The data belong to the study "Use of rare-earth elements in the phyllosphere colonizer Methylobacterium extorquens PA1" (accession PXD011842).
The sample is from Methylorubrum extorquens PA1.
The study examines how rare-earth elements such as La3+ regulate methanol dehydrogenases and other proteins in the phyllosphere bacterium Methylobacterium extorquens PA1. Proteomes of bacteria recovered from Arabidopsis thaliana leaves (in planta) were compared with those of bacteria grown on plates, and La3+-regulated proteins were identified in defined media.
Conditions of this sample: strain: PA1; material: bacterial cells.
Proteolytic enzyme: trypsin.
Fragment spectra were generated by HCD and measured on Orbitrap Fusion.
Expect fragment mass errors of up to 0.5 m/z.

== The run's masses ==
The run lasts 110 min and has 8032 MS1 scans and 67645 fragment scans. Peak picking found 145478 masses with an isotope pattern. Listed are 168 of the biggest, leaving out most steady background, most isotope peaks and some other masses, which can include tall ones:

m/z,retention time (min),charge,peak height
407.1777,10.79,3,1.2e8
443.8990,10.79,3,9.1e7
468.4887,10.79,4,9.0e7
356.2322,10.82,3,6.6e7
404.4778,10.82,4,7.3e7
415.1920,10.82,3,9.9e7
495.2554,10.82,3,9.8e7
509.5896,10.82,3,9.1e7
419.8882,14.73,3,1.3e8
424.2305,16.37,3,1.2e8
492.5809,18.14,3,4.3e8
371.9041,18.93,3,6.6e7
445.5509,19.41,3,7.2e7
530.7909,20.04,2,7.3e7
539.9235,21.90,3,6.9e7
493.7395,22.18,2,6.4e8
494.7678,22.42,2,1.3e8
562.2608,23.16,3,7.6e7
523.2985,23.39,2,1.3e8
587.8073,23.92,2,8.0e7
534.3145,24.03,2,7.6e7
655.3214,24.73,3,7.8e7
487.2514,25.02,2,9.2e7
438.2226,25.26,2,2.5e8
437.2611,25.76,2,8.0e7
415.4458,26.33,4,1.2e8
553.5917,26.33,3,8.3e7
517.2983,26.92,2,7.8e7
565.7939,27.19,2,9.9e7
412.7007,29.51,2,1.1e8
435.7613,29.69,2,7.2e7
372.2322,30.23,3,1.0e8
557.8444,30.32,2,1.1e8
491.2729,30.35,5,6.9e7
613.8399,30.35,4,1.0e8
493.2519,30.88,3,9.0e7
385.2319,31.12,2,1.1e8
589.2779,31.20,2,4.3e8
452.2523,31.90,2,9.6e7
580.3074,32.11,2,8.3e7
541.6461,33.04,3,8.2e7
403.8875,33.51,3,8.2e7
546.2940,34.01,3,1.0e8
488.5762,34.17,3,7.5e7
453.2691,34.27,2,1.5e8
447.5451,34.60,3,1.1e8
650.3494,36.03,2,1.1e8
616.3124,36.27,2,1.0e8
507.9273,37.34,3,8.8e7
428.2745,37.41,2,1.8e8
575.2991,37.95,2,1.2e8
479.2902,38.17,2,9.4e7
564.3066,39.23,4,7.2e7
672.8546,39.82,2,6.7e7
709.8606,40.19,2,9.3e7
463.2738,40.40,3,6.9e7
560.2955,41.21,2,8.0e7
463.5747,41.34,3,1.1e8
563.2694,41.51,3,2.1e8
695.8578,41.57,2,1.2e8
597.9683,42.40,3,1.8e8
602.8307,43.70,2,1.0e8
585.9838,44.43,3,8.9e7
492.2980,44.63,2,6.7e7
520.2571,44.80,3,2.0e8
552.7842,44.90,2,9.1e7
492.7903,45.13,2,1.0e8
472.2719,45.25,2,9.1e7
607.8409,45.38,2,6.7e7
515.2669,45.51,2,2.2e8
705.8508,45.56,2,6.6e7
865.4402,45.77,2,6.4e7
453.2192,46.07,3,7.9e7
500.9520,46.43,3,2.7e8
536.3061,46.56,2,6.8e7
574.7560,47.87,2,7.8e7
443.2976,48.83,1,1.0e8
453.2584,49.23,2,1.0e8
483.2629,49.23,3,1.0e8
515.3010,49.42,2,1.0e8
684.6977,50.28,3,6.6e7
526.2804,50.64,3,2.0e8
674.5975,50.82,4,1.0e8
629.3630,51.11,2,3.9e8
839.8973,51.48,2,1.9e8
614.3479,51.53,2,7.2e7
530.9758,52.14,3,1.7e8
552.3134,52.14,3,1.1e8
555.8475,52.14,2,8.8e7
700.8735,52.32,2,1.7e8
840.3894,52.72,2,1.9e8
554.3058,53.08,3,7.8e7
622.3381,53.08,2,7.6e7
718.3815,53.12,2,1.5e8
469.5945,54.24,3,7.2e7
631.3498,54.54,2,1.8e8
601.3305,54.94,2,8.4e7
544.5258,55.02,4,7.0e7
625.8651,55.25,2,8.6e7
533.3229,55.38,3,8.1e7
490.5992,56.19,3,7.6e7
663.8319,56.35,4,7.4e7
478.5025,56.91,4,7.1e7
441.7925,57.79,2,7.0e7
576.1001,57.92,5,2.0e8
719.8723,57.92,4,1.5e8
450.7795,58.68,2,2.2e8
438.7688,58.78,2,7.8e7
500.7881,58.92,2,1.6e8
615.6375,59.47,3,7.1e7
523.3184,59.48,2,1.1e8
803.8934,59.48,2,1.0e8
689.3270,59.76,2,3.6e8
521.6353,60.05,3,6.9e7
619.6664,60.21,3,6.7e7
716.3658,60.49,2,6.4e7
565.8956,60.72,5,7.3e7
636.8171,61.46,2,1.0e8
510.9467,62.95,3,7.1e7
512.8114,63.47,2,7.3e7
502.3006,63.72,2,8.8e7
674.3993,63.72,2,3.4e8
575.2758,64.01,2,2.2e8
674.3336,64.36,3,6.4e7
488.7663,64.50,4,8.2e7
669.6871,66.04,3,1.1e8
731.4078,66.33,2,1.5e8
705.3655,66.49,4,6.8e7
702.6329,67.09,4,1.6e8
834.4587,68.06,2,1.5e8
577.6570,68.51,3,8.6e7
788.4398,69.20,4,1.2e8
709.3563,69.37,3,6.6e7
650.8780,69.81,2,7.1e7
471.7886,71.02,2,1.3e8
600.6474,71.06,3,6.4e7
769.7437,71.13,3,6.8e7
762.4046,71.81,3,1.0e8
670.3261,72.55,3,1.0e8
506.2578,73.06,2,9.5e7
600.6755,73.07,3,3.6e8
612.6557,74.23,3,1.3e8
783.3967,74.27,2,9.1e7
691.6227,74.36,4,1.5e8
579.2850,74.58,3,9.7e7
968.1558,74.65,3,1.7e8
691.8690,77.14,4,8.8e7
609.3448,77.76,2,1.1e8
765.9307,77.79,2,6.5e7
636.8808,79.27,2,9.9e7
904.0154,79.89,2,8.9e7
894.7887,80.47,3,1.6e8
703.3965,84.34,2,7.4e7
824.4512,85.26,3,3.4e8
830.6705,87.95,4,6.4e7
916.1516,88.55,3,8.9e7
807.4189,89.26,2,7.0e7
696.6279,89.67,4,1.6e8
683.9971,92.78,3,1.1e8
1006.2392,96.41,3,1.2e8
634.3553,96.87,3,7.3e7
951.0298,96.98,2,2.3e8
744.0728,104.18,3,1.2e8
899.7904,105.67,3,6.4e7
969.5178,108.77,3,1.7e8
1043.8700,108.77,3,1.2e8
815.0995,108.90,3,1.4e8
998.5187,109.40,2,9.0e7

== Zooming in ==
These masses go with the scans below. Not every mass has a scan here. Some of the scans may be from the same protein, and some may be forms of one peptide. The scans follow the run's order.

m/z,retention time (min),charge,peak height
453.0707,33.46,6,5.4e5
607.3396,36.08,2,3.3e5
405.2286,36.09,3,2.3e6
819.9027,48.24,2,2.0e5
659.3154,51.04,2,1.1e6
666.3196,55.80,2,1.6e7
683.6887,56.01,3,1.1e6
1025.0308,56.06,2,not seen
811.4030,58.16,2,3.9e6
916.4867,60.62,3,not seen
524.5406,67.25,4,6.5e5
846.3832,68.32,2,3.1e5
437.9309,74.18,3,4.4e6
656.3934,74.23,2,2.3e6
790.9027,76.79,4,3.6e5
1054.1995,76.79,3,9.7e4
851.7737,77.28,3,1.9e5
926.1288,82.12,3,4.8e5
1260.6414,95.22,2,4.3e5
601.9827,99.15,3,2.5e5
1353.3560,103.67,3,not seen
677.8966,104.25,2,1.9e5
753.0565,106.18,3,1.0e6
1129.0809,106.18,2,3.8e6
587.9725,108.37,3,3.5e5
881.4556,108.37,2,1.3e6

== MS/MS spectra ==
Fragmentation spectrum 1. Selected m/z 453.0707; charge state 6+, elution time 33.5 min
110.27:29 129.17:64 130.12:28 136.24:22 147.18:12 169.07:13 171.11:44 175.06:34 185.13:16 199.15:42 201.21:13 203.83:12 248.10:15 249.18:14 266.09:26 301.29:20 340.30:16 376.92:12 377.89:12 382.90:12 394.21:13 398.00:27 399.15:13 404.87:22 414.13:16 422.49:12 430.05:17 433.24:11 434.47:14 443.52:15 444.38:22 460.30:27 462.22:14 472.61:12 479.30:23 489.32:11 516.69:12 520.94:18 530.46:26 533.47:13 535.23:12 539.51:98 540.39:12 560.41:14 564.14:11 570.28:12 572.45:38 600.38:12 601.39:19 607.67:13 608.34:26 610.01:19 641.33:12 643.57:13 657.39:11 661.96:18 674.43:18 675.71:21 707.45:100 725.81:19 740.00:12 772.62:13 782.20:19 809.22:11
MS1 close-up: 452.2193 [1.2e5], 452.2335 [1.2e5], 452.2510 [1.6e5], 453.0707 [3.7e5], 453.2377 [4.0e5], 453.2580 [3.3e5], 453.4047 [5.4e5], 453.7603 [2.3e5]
Ions assigned: no assignments
Peptide call: no peptide assigned

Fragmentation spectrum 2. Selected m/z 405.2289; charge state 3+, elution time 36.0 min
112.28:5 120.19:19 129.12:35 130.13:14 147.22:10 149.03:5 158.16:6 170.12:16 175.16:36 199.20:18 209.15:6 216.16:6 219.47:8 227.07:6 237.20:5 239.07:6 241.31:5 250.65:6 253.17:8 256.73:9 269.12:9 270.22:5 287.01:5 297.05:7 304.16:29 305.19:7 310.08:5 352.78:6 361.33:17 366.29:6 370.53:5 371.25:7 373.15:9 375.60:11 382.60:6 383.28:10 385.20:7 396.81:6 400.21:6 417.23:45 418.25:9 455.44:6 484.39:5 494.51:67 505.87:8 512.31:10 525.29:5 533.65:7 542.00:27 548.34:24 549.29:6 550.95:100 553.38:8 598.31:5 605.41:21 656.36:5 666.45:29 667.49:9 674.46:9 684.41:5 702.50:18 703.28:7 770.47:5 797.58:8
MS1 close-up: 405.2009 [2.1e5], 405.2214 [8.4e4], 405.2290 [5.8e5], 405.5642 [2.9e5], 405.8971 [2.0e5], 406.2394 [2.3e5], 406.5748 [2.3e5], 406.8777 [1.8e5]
Ions assigned:
y1: 175.16
y2: 304.16
y3: 417.23
y4: 548.34
y5: 605.41
y6: 702.50
y8(2+): 494.51
y9(2+): 550.95
b3: 383.28
b4: 512.31
b4(2+): 256.73
b6: 666.45
b7: 797.58
y1-17: 158.16
y3-17: 400.21
y6-18: 684.41
y9-18(2+): 542.00
b3-17: 366.29
a2: 199.20
a4: 484.39
y3 M+1: 418.25
y4 M+1: 549.29
b6 M+1: 667.49
Peptide call: LLREPGMLER
Probability correct: 99%
Runners-up: none
Protein: PTS IIA-like nitrogen regulatory protein PtsN (ptsN, A0A1P8QU14, Methylorubrum extorquens)

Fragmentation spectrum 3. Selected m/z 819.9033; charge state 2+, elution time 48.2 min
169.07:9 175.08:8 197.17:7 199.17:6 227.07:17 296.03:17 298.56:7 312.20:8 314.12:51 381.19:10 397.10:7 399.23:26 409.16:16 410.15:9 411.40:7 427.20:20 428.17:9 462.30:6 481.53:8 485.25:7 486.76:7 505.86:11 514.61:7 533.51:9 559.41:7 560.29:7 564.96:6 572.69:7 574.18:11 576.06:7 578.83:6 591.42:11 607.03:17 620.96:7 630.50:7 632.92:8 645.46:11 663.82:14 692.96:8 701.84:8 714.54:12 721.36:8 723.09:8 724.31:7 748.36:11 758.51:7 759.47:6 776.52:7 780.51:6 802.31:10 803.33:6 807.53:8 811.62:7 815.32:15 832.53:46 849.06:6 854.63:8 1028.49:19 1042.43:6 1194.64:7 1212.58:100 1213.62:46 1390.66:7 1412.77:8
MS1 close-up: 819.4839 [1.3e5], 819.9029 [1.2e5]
Ions assigned:
y1: 175.08
y4: 462.30
y8: 832.53
y10: 1028.49
y12: 1212.58
y12(2+): 607.03
y13(2+): 663.82
y14: 1412.77
b2: 227.07
b3: 314.12
b4: 427.20
b8: 807.53
y8-17: 815.32
y10-18(2+): 505.86
y12-18: 1194.64
b3-18: 296.03
b4-18: 409.16
a2: 199.17
a4: 399.23
y12 M+1: 1213.62
Peptide call: PESLPSPVPSDAESAR
Probability correct: 99%
Runners-up: none
Protein: histidine kinase (KEC54_22770, A0AAX3WCC5, Methylorubrum extorquens)

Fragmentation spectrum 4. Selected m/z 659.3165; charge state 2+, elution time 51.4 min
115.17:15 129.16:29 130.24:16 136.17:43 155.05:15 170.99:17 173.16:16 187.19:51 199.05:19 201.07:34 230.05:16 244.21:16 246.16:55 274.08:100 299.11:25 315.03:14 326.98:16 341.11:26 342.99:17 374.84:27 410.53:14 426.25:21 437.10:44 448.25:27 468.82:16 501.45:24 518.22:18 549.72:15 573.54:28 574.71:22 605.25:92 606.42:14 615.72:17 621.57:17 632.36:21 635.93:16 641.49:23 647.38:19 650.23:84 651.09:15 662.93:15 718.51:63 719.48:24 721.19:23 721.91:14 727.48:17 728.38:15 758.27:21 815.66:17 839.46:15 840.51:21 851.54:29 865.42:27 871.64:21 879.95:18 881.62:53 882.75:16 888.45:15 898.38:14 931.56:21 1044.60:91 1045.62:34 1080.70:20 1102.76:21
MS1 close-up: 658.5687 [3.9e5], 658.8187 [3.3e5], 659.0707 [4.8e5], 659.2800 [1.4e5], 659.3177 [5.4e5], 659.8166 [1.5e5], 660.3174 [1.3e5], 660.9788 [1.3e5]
Ions assigned:
y4: 518.22
y5: 605.25
y6: 718.51
y7: 881.62
y8: 1044.60
b2: 274.08
b3: 437.10
a2: 246.16
p-18(2+): 650.23
imm Y: 136.17
y5 M+1: 606.42
y6 M+1: 719.48
y7 M+1: 882.75
y8 M+1: 1045.62
Peptide call: SWYYISQNTR
Probability correct: 99%
Runners-up: none
Protein: Cell envelope protein SmpA (BK022_07570, A0A1S1P753, Methylorubrum extorquens)

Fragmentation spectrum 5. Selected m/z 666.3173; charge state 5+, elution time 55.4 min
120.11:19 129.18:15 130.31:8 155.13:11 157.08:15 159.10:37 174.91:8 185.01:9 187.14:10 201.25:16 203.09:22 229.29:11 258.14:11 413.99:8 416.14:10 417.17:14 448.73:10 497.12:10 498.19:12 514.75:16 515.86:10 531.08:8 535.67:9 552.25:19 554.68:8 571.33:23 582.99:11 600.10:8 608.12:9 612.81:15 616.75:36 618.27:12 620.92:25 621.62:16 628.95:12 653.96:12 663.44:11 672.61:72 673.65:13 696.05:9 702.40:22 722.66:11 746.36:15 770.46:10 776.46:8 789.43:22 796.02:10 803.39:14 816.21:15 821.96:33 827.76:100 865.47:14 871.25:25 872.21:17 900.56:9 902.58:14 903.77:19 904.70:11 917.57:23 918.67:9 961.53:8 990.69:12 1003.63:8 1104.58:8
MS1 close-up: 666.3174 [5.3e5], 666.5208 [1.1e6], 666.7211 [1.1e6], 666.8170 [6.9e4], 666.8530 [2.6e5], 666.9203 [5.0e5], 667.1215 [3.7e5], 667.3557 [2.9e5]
Ions assigned: no assignments
Peptide call: not identified

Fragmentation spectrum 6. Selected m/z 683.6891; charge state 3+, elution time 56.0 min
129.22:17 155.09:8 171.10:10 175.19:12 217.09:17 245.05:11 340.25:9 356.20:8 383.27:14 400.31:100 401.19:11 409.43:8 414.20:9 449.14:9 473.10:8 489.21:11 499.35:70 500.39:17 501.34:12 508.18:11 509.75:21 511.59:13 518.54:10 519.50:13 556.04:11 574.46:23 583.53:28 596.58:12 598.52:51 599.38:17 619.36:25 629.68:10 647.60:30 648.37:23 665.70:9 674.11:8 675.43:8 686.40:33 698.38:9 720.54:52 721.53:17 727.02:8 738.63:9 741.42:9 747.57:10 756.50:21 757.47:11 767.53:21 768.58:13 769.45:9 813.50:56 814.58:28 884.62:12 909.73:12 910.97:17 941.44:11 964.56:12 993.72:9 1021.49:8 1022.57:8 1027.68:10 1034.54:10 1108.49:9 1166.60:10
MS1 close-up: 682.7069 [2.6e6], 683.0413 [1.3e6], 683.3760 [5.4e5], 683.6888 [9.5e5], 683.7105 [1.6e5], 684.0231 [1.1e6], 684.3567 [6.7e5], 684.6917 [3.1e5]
Ions assigned:
y1: 175.19
y4: 400.31
y5: 499.35
y6: 598.52
y8: 756.50
y9: 813.50
y10: 884.62
y11: 941.44
y15(2+): 665.70
b2: 171.10
b6: 720.54
b7(2+): 409.43
b8: 964.56
b9: 1021.49
b9(2+): 511.59
b11(2+): 583.53
b13(2+): 647.60
y4-17: 383.27
b14-18(2+): 674.11
y4 M+1: 401.19
y5 M+1: 500.39
y6 M+1: 599.38
b6 M+1: 721.53
y8 M+1: 757.47
y9 M+1: 814.58
Peptide call: GLTRYEPFGSGAGASVVPGAR
Probability correct: 99%
Runners-up: none
Protein: Cell envelope protein SmpA (BK022_07570, A0A1S1P753, Methylorubrum extorquens)

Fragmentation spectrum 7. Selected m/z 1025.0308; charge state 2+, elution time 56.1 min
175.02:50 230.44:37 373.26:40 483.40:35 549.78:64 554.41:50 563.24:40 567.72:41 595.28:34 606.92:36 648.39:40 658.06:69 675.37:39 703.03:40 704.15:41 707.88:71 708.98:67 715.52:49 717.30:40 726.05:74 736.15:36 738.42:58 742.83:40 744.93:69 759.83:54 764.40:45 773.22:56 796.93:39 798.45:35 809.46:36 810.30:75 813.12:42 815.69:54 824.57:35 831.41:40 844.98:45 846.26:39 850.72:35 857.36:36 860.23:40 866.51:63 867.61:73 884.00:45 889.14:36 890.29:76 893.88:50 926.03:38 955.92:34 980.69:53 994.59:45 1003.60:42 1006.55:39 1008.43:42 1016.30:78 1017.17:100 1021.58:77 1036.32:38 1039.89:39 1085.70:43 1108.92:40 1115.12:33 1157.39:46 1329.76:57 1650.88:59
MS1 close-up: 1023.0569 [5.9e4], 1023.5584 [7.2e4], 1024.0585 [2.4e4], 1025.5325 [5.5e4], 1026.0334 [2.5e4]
Ions assigned:
y1: 175.02
y13: 1085.70
y15: 1329.76
b9: 1021.58
b9-18: 1003.60
p-18(2+): 1016.30
Peptide call: GLTRYEPFGSGAGASVVPGAR
Probability correct: 90%
Runners-up: none
Protein: Cell envelope protein SmpA (BK022_07570, A0A1S1P753, Methylorubrum extorquens)

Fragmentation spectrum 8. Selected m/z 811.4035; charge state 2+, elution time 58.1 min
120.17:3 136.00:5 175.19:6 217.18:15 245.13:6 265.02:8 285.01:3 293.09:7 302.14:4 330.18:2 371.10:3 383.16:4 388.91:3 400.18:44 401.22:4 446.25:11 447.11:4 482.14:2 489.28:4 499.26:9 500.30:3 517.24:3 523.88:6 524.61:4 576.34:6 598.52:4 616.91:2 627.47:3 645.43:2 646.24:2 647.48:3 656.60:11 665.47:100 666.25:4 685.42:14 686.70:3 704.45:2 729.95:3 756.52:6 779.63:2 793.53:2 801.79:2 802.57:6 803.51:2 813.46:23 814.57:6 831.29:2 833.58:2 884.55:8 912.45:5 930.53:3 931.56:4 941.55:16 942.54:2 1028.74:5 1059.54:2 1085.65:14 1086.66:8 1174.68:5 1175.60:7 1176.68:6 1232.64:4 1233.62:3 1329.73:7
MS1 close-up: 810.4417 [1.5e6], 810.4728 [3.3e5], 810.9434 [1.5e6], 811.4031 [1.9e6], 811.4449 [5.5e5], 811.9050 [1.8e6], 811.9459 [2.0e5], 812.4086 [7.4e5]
Compared with scan 6, this peptide measures about 427.25 Da lighter. Shared peaks include scan 6's y4, y5, y6, y8, y9, y10, y11 and y15(2+). Shifted by that mass: scan 6's b6 to 293.09 (b2 here).
Ions assigned:
y1: 175.19
y4: 400.18
y5: 499.26
y6: 598.52
y7: 685.42
y8: 756.52
y9: 813.46
y10: 884.55
y11: 941.55
y13: 1085.65
y14: 1232.64
y14(2+): 616.91
y15: 1329.73
y15(2+): 665.47
y16(2+): 729.95
b2: 293.09
y4-17: 383.16
y15-18(2+): 656.60
b5-18: 576.34
p-18(2+): 802.57
imm F: 120.17
y4 M+1: 401.22
y5 M+1: 500.30
y9 M+1: 814.57
y11 M+1: 942.54
y13 M+1: 1086.66
y14 M+1: 1233.62
Peptide call: YEPFGSGAGASVVPGAR
Probability correct: 99%
Runners-up: none
Protein: Cell envelope protein SmpA (BK022_07570, A0A1S1P753, Methylorubrum extorquens)

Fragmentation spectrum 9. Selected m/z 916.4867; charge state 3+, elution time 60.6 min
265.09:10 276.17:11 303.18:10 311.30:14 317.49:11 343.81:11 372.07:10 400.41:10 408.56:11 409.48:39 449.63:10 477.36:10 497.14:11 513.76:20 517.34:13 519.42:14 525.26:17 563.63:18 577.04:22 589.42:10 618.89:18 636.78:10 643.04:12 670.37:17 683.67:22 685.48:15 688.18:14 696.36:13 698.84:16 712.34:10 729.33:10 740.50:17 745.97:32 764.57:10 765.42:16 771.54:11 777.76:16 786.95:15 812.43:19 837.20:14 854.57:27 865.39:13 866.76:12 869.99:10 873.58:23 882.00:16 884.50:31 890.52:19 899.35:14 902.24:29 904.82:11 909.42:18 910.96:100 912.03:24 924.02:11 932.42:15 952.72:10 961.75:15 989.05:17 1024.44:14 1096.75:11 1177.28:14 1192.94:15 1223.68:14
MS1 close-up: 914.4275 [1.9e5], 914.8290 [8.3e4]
Ions assigned: no assignments
Peptide call: no confident match

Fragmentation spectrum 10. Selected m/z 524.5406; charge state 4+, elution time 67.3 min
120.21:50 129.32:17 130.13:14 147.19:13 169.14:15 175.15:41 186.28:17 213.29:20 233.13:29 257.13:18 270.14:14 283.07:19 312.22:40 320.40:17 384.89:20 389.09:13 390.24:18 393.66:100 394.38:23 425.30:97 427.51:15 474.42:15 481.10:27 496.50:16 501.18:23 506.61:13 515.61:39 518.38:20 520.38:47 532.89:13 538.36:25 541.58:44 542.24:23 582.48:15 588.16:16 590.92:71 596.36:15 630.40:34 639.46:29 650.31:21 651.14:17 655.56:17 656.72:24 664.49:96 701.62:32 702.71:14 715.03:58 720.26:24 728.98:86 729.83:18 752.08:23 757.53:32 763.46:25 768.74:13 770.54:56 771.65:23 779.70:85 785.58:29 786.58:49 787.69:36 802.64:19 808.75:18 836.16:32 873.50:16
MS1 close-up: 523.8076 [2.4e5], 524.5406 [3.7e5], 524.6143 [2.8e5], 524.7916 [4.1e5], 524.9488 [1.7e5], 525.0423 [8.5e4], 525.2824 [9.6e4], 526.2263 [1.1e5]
Ions assigned:
y1: 175.15
y2: 312.22
y3: 425.30
y3(2+): 213.29
y4: 538.36
y5: 639.46
y5(2+): 320.40
y6(2+): 384.89
b2: 270.14
b9(2+): 541.58
b10(2+): 590.92
b11(2+): 664.49
b12(2+): 728.98
b13(2+): 779.70
b14(2+): 836.16
b11-18(2+): 655.56
b13-18(2+): 770.54
imm F: 120.21
Peptide call: RLPNLSERDVFETLLHR
Probability correct: 99%
Runners-up: none
Protein: PTS IIA-like nitrogen regulatory protein PtsN (ptsN, A0A1P8QU14, Methylorubrum extorquens)

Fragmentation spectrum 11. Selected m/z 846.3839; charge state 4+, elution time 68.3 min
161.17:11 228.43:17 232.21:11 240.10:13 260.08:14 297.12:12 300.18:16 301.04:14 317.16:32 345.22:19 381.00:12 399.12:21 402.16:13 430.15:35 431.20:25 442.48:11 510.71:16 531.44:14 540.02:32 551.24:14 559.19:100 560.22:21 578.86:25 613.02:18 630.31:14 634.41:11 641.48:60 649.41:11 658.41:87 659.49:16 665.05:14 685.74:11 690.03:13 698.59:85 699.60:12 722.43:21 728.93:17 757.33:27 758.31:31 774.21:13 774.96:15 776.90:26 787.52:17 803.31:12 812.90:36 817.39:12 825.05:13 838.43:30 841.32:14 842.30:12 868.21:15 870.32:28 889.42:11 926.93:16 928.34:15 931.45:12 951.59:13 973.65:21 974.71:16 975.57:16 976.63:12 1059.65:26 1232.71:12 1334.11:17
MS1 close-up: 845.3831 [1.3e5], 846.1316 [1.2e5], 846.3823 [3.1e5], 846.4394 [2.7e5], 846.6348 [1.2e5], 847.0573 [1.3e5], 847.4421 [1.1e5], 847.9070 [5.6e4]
Ions assigned: no assignments
Peptide call: none found

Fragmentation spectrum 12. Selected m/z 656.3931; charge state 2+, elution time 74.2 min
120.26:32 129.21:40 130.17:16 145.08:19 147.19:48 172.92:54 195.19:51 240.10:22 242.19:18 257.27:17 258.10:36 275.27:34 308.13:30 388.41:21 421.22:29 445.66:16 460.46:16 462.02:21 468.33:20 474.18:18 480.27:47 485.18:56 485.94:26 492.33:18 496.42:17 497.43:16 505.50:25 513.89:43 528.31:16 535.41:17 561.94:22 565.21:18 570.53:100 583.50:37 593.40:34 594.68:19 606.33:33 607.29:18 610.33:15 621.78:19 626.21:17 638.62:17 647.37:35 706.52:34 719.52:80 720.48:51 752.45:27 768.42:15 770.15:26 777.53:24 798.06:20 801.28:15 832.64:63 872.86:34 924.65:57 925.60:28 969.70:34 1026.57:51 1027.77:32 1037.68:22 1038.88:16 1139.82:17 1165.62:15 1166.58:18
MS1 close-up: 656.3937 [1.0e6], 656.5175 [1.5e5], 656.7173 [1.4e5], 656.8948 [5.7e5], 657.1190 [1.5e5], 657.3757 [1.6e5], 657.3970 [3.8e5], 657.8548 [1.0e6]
Ions assigned:
y1: 147.19
y2: 275.27
y3: 388.41
y4: 535.41
y6: 719.52
y7: 832.64
y8: 969.70
y9: 1026.57
y9(2+): 513.89
y10: 1139.82
y10(2+): 570.53
b5: 480.27
b6: 593.40
b7: 706.52
b8: 777.53
b9: 924.65
b10: 1037.68
b11: 1165.62
b11(2+): 583.50
y1-18: 129.21
y2-18: 257.27
a2: 145.08
y5 or y11(2+): 606.33
p-18(2+): 647.37
imm F: 120.26
b9 M+1: 925.60
Peptide call: TAIGHILAFLQK
Probability correct: 99%
Runners-up: none
Protein: DUF2267 domain-containing protein (KEC54_25415, A0A1P8QNE7, Methylorubrum extorquens)

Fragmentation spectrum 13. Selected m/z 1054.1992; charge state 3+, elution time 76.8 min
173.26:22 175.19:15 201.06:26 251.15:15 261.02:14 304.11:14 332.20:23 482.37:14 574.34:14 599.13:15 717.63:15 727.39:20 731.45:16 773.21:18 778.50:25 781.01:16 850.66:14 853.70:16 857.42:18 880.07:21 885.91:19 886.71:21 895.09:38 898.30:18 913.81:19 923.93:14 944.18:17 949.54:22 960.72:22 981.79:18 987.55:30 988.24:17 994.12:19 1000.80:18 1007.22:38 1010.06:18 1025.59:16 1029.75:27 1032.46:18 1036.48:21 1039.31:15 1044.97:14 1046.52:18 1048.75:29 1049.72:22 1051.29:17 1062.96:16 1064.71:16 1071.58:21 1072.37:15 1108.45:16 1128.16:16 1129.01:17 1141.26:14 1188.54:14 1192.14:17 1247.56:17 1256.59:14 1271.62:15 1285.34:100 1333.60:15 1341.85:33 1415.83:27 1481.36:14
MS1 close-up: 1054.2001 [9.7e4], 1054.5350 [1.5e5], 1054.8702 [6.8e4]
Ions assigned:
y1: 175.19
y2: 304.11
y9: 1108.45
y10: 1271.62
y15(2+): 885.91
y16(2+): 949.54
y17(2+): 1007.22
y18(2+): 1071.58
y19(2+): 1128.16
y20(2+): 1192.14
y21(2+): 1256.59
y22(2+): 1285.34
y22(3+): 857.42
y23(2+): 1341.85
y23(3+): 895.09
y24(3+): 944.18
y25(3+): 987.55
b2: 201.06
b3: 332.20
b7: 778.50
b5-18: 574.34
a2: 173.26
Peptide call: TVMFLGEQIEDQKVTAVYFNQGMKVER
Probability correct: 99%
Runners-up: none
Protein: Cell envelope protein SmpA (BK022_07570, A0A1S1P753, Methylorubrum extorquens)

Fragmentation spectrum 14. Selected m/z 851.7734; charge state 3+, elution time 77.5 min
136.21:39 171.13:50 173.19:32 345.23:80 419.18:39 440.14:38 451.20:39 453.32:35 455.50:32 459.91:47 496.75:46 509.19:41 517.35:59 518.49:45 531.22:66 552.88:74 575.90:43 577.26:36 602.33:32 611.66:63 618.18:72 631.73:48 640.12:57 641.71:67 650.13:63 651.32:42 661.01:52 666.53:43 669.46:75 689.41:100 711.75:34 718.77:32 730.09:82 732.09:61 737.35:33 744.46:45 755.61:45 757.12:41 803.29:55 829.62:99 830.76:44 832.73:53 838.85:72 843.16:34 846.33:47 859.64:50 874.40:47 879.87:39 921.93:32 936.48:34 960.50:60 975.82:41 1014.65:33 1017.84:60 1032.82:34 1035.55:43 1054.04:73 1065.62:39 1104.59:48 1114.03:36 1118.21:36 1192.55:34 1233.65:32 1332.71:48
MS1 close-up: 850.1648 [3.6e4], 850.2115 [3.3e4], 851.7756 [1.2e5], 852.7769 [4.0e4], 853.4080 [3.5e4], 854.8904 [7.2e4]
Ions assigned:
y3: 345.23
y5: 531.22
y6: 618.18
y7: 689.41
y9: 859.64
y10: 960.50
y13: 1233.65
y14: 1332.71
b11: 936.48
b12: 1035.55
b14(2+): 611.66
b15(2+): 661.01
b16(2+): 718.77
Peptide call: GHAGAAGPFVAVSVVDTGTGIASADLGR
Probability correct: 90%
Runners-up: none
Protein: histidine kinase (KEC54_22770, A0AAX3WCC5, Methylorubrum extorquens)

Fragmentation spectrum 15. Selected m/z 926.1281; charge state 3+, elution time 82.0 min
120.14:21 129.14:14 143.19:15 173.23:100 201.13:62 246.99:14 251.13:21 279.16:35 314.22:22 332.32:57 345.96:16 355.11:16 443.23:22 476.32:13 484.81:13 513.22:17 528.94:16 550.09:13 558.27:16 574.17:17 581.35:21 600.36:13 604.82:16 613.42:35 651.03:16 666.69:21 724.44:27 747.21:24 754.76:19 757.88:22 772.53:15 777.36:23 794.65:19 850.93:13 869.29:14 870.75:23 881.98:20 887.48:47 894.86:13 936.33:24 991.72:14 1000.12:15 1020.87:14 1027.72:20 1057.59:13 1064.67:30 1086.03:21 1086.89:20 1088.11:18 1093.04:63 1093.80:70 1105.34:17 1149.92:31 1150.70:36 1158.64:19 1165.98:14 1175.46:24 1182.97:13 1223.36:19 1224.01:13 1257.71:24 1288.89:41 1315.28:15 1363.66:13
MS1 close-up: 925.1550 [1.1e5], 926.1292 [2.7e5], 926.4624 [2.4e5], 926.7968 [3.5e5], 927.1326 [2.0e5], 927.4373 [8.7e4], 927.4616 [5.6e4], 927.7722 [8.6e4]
Compared with scan 13, this peptide measures about 384.21 Da lighter. The peaks in common include scan 13's b2 and b3. Shifted by that mass, divided by the ion's charge: scan 13's y9 to 724.44 (y6 here), y10 to 887.48 (y7 here), y16(2+) to 757.88 (y13(2+) here), y19(2+) to 936.33 (y16(2+) here), y20(2+) to 1000.12 (y17(2+) here).
Ions assigned:
y6: 724.44
y7: 887.48
y9: 1057.59
y10: 1158.64
y11: 1257.71
y13(2+): 757.88
y16(2+): 936.33
y17(2+): 1000.12
y18(2+): 1064.67
y19(2+): 1093.04
y20(2+): 1149.92
y21(2+): 1223.36
y22(2+): 1288.89
b2: 201.13
b3: 332.32
y1-18: 129.14
b3-18: 314.22
a2: 173.23
imm F: 120.14
Peptide call: TVMFLGEQIEDQKVTAVYFNQGMK
Probability correct: 99%
Runners-up: none
Protein: Cell envelope protein SmpA (BK022_07570, A0A1S1P753, Methylorubrum extorquens)

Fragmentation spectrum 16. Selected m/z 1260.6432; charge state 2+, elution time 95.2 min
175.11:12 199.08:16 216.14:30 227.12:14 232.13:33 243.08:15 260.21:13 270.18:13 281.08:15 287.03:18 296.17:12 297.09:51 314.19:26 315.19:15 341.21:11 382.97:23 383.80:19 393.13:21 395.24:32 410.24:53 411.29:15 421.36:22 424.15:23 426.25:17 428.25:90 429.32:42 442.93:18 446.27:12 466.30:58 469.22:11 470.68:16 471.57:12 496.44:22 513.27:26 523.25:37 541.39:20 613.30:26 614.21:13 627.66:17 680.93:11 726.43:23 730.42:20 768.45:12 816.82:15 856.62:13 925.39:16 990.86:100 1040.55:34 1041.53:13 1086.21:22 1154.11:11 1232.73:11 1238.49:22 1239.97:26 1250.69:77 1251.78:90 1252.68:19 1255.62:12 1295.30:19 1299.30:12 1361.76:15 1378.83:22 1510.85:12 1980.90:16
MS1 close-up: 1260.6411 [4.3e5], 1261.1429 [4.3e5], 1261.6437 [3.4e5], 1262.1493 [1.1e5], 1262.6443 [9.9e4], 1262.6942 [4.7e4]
Ions assigned:
y1: 175.11
y2: 232.13
y3: 395.24
y4: 466.30
y5: 613.30
y6: 726.43
y9: 1040.55
y11: 1250.69
y12: 1378.83
y17(2+): 990.86
b2: 227.12
b3: 314.19
b6: 541.39
y11-18: 1232.73
y12-17: 1361.76
y12-18(2+): 680.93
b3-18: 296.17
b5-18: 424.15
b6-18: 523.25
a2: 199.08
p-18(2+): 1251.78
y5 M+1: 614.21
y9 M+1: 1041.53
Peptide call: LISAGVPMNQMQPLGQELFAYGR
Probability correct: 99%
Runners-up: none
Protein: DUF2267 domain-containing protein (KEC54_25415, A0A1P8QNE7, Methylorubrum extorquens)

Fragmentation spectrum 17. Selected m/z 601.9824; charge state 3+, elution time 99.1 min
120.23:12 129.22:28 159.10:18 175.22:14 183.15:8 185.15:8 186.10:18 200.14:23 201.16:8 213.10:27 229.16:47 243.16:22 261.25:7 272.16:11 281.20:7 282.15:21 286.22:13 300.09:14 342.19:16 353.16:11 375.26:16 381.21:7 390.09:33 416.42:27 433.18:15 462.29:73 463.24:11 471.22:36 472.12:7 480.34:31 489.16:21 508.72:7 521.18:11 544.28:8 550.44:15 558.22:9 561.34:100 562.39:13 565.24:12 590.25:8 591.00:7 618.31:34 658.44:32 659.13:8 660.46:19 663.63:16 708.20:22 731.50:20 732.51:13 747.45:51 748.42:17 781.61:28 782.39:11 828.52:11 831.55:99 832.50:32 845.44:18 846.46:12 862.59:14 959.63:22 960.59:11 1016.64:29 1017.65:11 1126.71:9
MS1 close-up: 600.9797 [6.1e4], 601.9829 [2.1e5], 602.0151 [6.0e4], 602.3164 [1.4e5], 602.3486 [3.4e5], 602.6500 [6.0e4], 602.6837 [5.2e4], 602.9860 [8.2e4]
Ions assigned:
y1: 175.22
y3: 375.26
y4: 462.29
y5: 561.34
y5(2+): 281.20
y6: 660.46
y7: 747.45
y8: 862.59
y9: 959.63
y9(2+): 480.34
b2: 229.16
b3: 342.19
b4: 471.22
b5: 618.31
b6: 731.50
b7: 845.44
y5-17: 544.28
y12-18(2+): 658.44
imm F: 120.23
y4 M+1: 463.24
b4 M+1: 472.12
y5 M+1: 562.39
y7 M+1: 748.42
b7 M+1: 846.46
y9 M+1: 960.59
Peptide call: PMLEFLNPDSVVSSLR
Probability correct: 99%
Runners-up: none
Protein: PTS IIA-like nitrogen regulatory protein PtsN (ptsN, A0A1P8QU14, Methylorubrum extorquens)

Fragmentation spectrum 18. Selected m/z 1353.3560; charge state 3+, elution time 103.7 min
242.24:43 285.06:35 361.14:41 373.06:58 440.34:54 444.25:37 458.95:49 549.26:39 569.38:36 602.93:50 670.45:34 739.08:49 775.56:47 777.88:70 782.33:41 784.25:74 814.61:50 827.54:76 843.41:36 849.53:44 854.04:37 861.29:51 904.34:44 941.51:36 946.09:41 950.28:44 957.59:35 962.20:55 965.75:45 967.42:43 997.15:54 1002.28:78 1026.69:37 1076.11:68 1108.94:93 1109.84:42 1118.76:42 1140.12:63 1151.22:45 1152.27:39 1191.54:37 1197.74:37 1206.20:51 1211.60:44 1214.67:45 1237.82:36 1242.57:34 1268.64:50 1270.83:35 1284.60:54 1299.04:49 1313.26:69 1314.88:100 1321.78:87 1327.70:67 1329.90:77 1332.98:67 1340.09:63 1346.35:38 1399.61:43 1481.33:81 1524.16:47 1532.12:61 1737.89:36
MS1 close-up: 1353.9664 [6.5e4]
Ions assigned: no assignments
Peptide call: unidentified

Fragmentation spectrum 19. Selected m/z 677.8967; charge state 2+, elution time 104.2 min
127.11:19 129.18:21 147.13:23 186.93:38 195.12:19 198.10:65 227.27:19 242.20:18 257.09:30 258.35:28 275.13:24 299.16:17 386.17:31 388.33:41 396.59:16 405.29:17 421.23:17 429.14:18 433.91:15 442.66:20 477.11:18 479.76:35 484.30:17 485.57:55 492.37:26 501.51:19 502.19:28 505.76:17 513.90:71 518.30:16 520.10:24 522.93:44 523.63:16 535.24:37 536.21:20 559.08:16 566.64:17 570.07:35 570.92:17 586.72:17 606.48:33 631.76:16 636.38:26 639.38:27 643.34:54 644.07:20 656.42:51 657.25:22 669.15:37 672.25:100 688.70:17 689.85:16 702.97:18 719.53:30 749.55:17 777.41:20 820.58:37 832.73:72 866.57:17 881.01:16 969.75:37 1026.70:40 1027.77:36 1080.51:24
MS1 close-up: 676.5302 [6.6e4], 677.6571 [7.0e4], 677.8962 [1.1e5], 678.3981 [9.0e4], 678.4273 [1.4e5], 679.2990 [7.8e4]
Against scan 12, the neutral mass is about 43.01 Da heavier. Recurring here: that scan's y2, y3, y4, y6, y7, y8, y9 and y9(2+). Shifted by that mass: scan 12's b6 to 636.38, b7 to 749.55, b8 to 820.58, b10 to 1080.51.
Ions assigned:
y1: 147.13
y2: 275.13
y3: 388.33
y4: 535.24
y5: 606.48
y6: 719.53
y7: 832.73
y8: 969.75
y8(2+): 485.57
y9: 1026.70
y9(2+): 513.90
b4: 386.17
b6: 636.38
b7: 749.55
b8: 820.58
b10: 1080.51
y1-18: 129.18
y4-17: 518.30
b2-18: 198.10
p-18(2+): 669.15
Peptide call: [+43.0058]-TAIGHILAFLQK
Probability correct: 85%
Runners-up: none
Protein: DUF2267 domain-containing protein (KEC54_25415, A0A1P8QNE7, Methylorubrum extorquens)

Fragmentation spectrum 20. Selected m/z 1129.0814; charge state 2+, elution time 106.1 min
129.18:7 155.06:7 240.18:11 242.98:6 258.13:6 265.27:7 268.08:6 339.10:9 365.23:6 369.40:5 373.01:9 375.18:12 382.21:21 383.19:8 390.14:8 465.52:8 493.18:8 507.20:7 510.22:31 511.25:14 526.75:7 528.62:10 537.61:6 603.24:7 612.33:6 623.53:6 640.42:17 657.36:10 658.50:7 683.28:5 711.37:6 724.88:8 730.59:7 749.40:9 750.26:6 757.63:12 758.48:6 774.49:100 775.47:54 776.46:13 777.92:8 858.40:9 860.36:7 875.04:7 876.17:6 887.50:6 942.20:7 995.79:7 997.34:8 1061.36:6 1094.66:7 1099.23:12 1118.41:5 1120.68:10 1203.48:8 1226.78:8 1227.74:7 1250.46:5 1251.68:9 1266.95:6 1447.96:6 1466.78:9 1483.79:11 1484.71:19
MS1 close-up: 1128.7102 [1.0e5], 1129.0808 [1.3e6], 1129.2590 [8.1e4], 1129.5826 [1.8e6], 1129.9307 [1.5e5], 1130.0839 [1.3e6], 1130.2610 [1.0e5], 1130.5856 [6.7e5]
Ions assigned:
y2: 265.27
y4: 507.20
y7: 774.49
y8: 887.50
b2: 258.13
b8: 860.36
b15: 1483.79
y3-18: 375.18
y5-17: 603.24
b2-18: 240.18
b4-17: 369.40
b6-18: 612.33
b7-18: 711.37
b15-17: 1466.78
b12 or y12-17: 1226.78
y7 M+1: 775.47
Peptide call: EKAGEDVMGPIVGSIPGLNQFV
Probability correct: 90%
Runners-up: none
Protein: DUF2267 domain-containing protein (KEC54_25415, A0A1P8QNE7, Methylorubrum extorquens)

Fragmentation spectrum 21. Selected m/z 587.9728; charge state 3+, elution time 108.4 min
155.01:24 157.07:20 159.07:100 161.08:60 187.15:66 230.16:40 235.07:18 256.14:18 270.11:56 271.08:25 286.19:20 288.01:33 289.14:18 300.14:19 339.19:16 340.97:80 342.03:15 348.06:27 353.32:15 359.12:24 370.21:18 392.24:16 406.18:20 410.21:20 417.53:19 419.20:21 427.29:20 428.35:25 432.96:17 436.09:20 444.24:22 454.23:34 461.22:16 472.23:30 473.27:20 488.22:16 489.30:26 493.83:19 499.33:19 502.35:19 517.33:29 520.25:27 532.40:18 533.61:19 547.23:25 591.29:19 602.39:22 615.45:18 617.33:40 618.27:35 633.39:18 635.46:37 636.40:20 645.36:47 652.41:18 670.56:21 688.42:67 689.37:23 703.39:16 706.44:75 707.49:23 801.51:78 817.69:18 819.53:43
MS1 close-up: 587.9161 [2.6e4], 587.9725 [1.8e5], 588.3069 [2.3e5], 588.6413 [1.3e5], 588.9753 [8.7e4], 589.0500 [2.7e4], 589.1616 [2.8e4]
Ions assigned:
y2: 161.08
y7: 645.36
b2: 187.15
b3: 288.01
b4: 359.12
b5: 472.23
b6: 635.46
b7: 706.44
b8: 819.53
b10(2+): 502.35
b16(2+): 801.51
b3-18: 270.11
b5-18: 454.23
b6-18: 617.33
a2: 159.07
b7 M+1: 707.49
Peptide call: DATALYALLANGPTTQAA
Probability correct: 99%
Runners-up: none
Protein: PTS IIA-like nitrogen regulatory protein PtsN (ptsN, A0A1P8QU14, Methylorubrum extorquens)

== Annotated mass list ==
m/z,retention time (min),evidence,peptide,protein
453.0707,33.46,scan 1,no label,-
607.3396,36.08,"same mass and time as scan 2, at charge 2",LLREPGMLER,ptsN
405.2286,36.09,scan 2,LLREPGMLER,ptsN
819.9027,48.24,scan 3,PESLPSPVPSDAESAR,histidine kinase (A0AAX3WCC5)
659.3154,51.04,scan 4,SWYYISQNTR,Cell envelope protein SmpA (A0A1S1P753)
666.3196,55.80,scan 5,no label,-
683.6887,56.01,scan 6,GLTRYEPFGSGAGASVVPGAR,Cell envelope protein SmpA (A0A1S1P753)
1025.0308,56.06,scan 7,GLTRYEPFGSGAGASVVPGAR,Cell envelope protein SmpA (A0A1S1P753)
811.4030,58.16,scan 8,YEPFGSGAGASVVPGAR,Cell envelope protein SmpA (A0A1S1P753)
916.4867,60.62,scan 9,no label,-
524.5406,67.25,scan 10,RLPNLSERDVFETLLHR,ptsN
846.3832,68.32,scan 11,no label,-
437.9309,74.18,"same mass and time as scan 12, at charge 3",TAIGHILAFLQK,DUF2267 domain-containing protein (A0A1P8QNE7)
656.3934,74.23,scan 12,TAIGHILAFLQK,DUF2267 domain-containing protein (A0A1P8QNE7)
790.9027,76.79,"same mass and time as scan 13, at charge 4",TVMFLGEQIEDQKVTAVYFNQGMKVER,Cell envelope protein SmpA (A0A1S1P753)
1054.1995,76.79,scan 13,TVMFLGEQIEDQKVTAVYFNQGMKVER,Cell envelope protein SmpA (A0A1S1P753)
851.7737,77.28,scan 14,GHAGAAGPFVAVSVVDTGTGIASADLGR,histidine kinase (A0AAX3WCC5)
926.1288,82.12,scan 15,TVMFLGEQIEDQKVTAVYFNQGMK,Cell envelope protein SmpA (A0A1S1P753)
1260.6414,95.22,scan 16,LISAGVPMNQMQPLGQELFAYGR,DUF2267 domain-containing protein (A0A1P8QNE7)
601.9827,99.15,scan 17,PMLEFLNPDSVVSSLR,ptsN
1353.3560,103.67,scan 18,no label,-
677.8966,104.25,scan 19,[+43.0058]-TAIGHILAFLQK,DUF2267 domain-containing protein (A0A1P8QNE7)
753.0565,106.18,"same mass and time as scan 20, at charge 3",EKAGEDVMGPIVGSIPGLNQFV,DUF2267 domain-containing protein (A0A1P8QNE7)
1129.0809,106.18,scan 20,EKAGEDVMGPIVGSIPGLNQFV,DUF2267 domain-containing protein (A0A1P8QNE7)
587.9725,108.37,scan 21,DATALYALLANGPTTQAA,ptsN
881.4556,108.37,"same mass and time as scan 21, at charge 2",DATALYALLANGPTTQAA,ptsN

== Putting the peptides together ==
- Scans 2, 10, 17 and 21: 4 peptides of PTS IIA-like nitrogen regulatory protein PtsN (ptsN, A0A1P8QU14, Methylorubrum extorquens). These scans cover residues 2-17, 35-51, 123-132 and 138-155 of its 155 residues.
- Scans 3 and 14: 2 peptides of histidine kinase (KEC54_22770, A0AAX3WCC5, Methylorubrum extorquens). These scans cover residues 2-17 and 557-584 of its 783 residues.
- Scans 4, 6, 7, 8, 13 and 15: 5 peptides of Cell envelope protein SmpA (BK022_07570, A0A1S1P753, Methylorubrum extorquens). These scans cover residues 70-79, 81-107 and 142-162 of its 165 residues.
- Scans 12, 16, 19 and 20: 3 peptides of DUF2267 domain-containing protein (KEC54_25415, A0A1P8QNE7, Methylorubrum extorquens). These scans cover residues 21-32 and 84-128 of its 128 residues.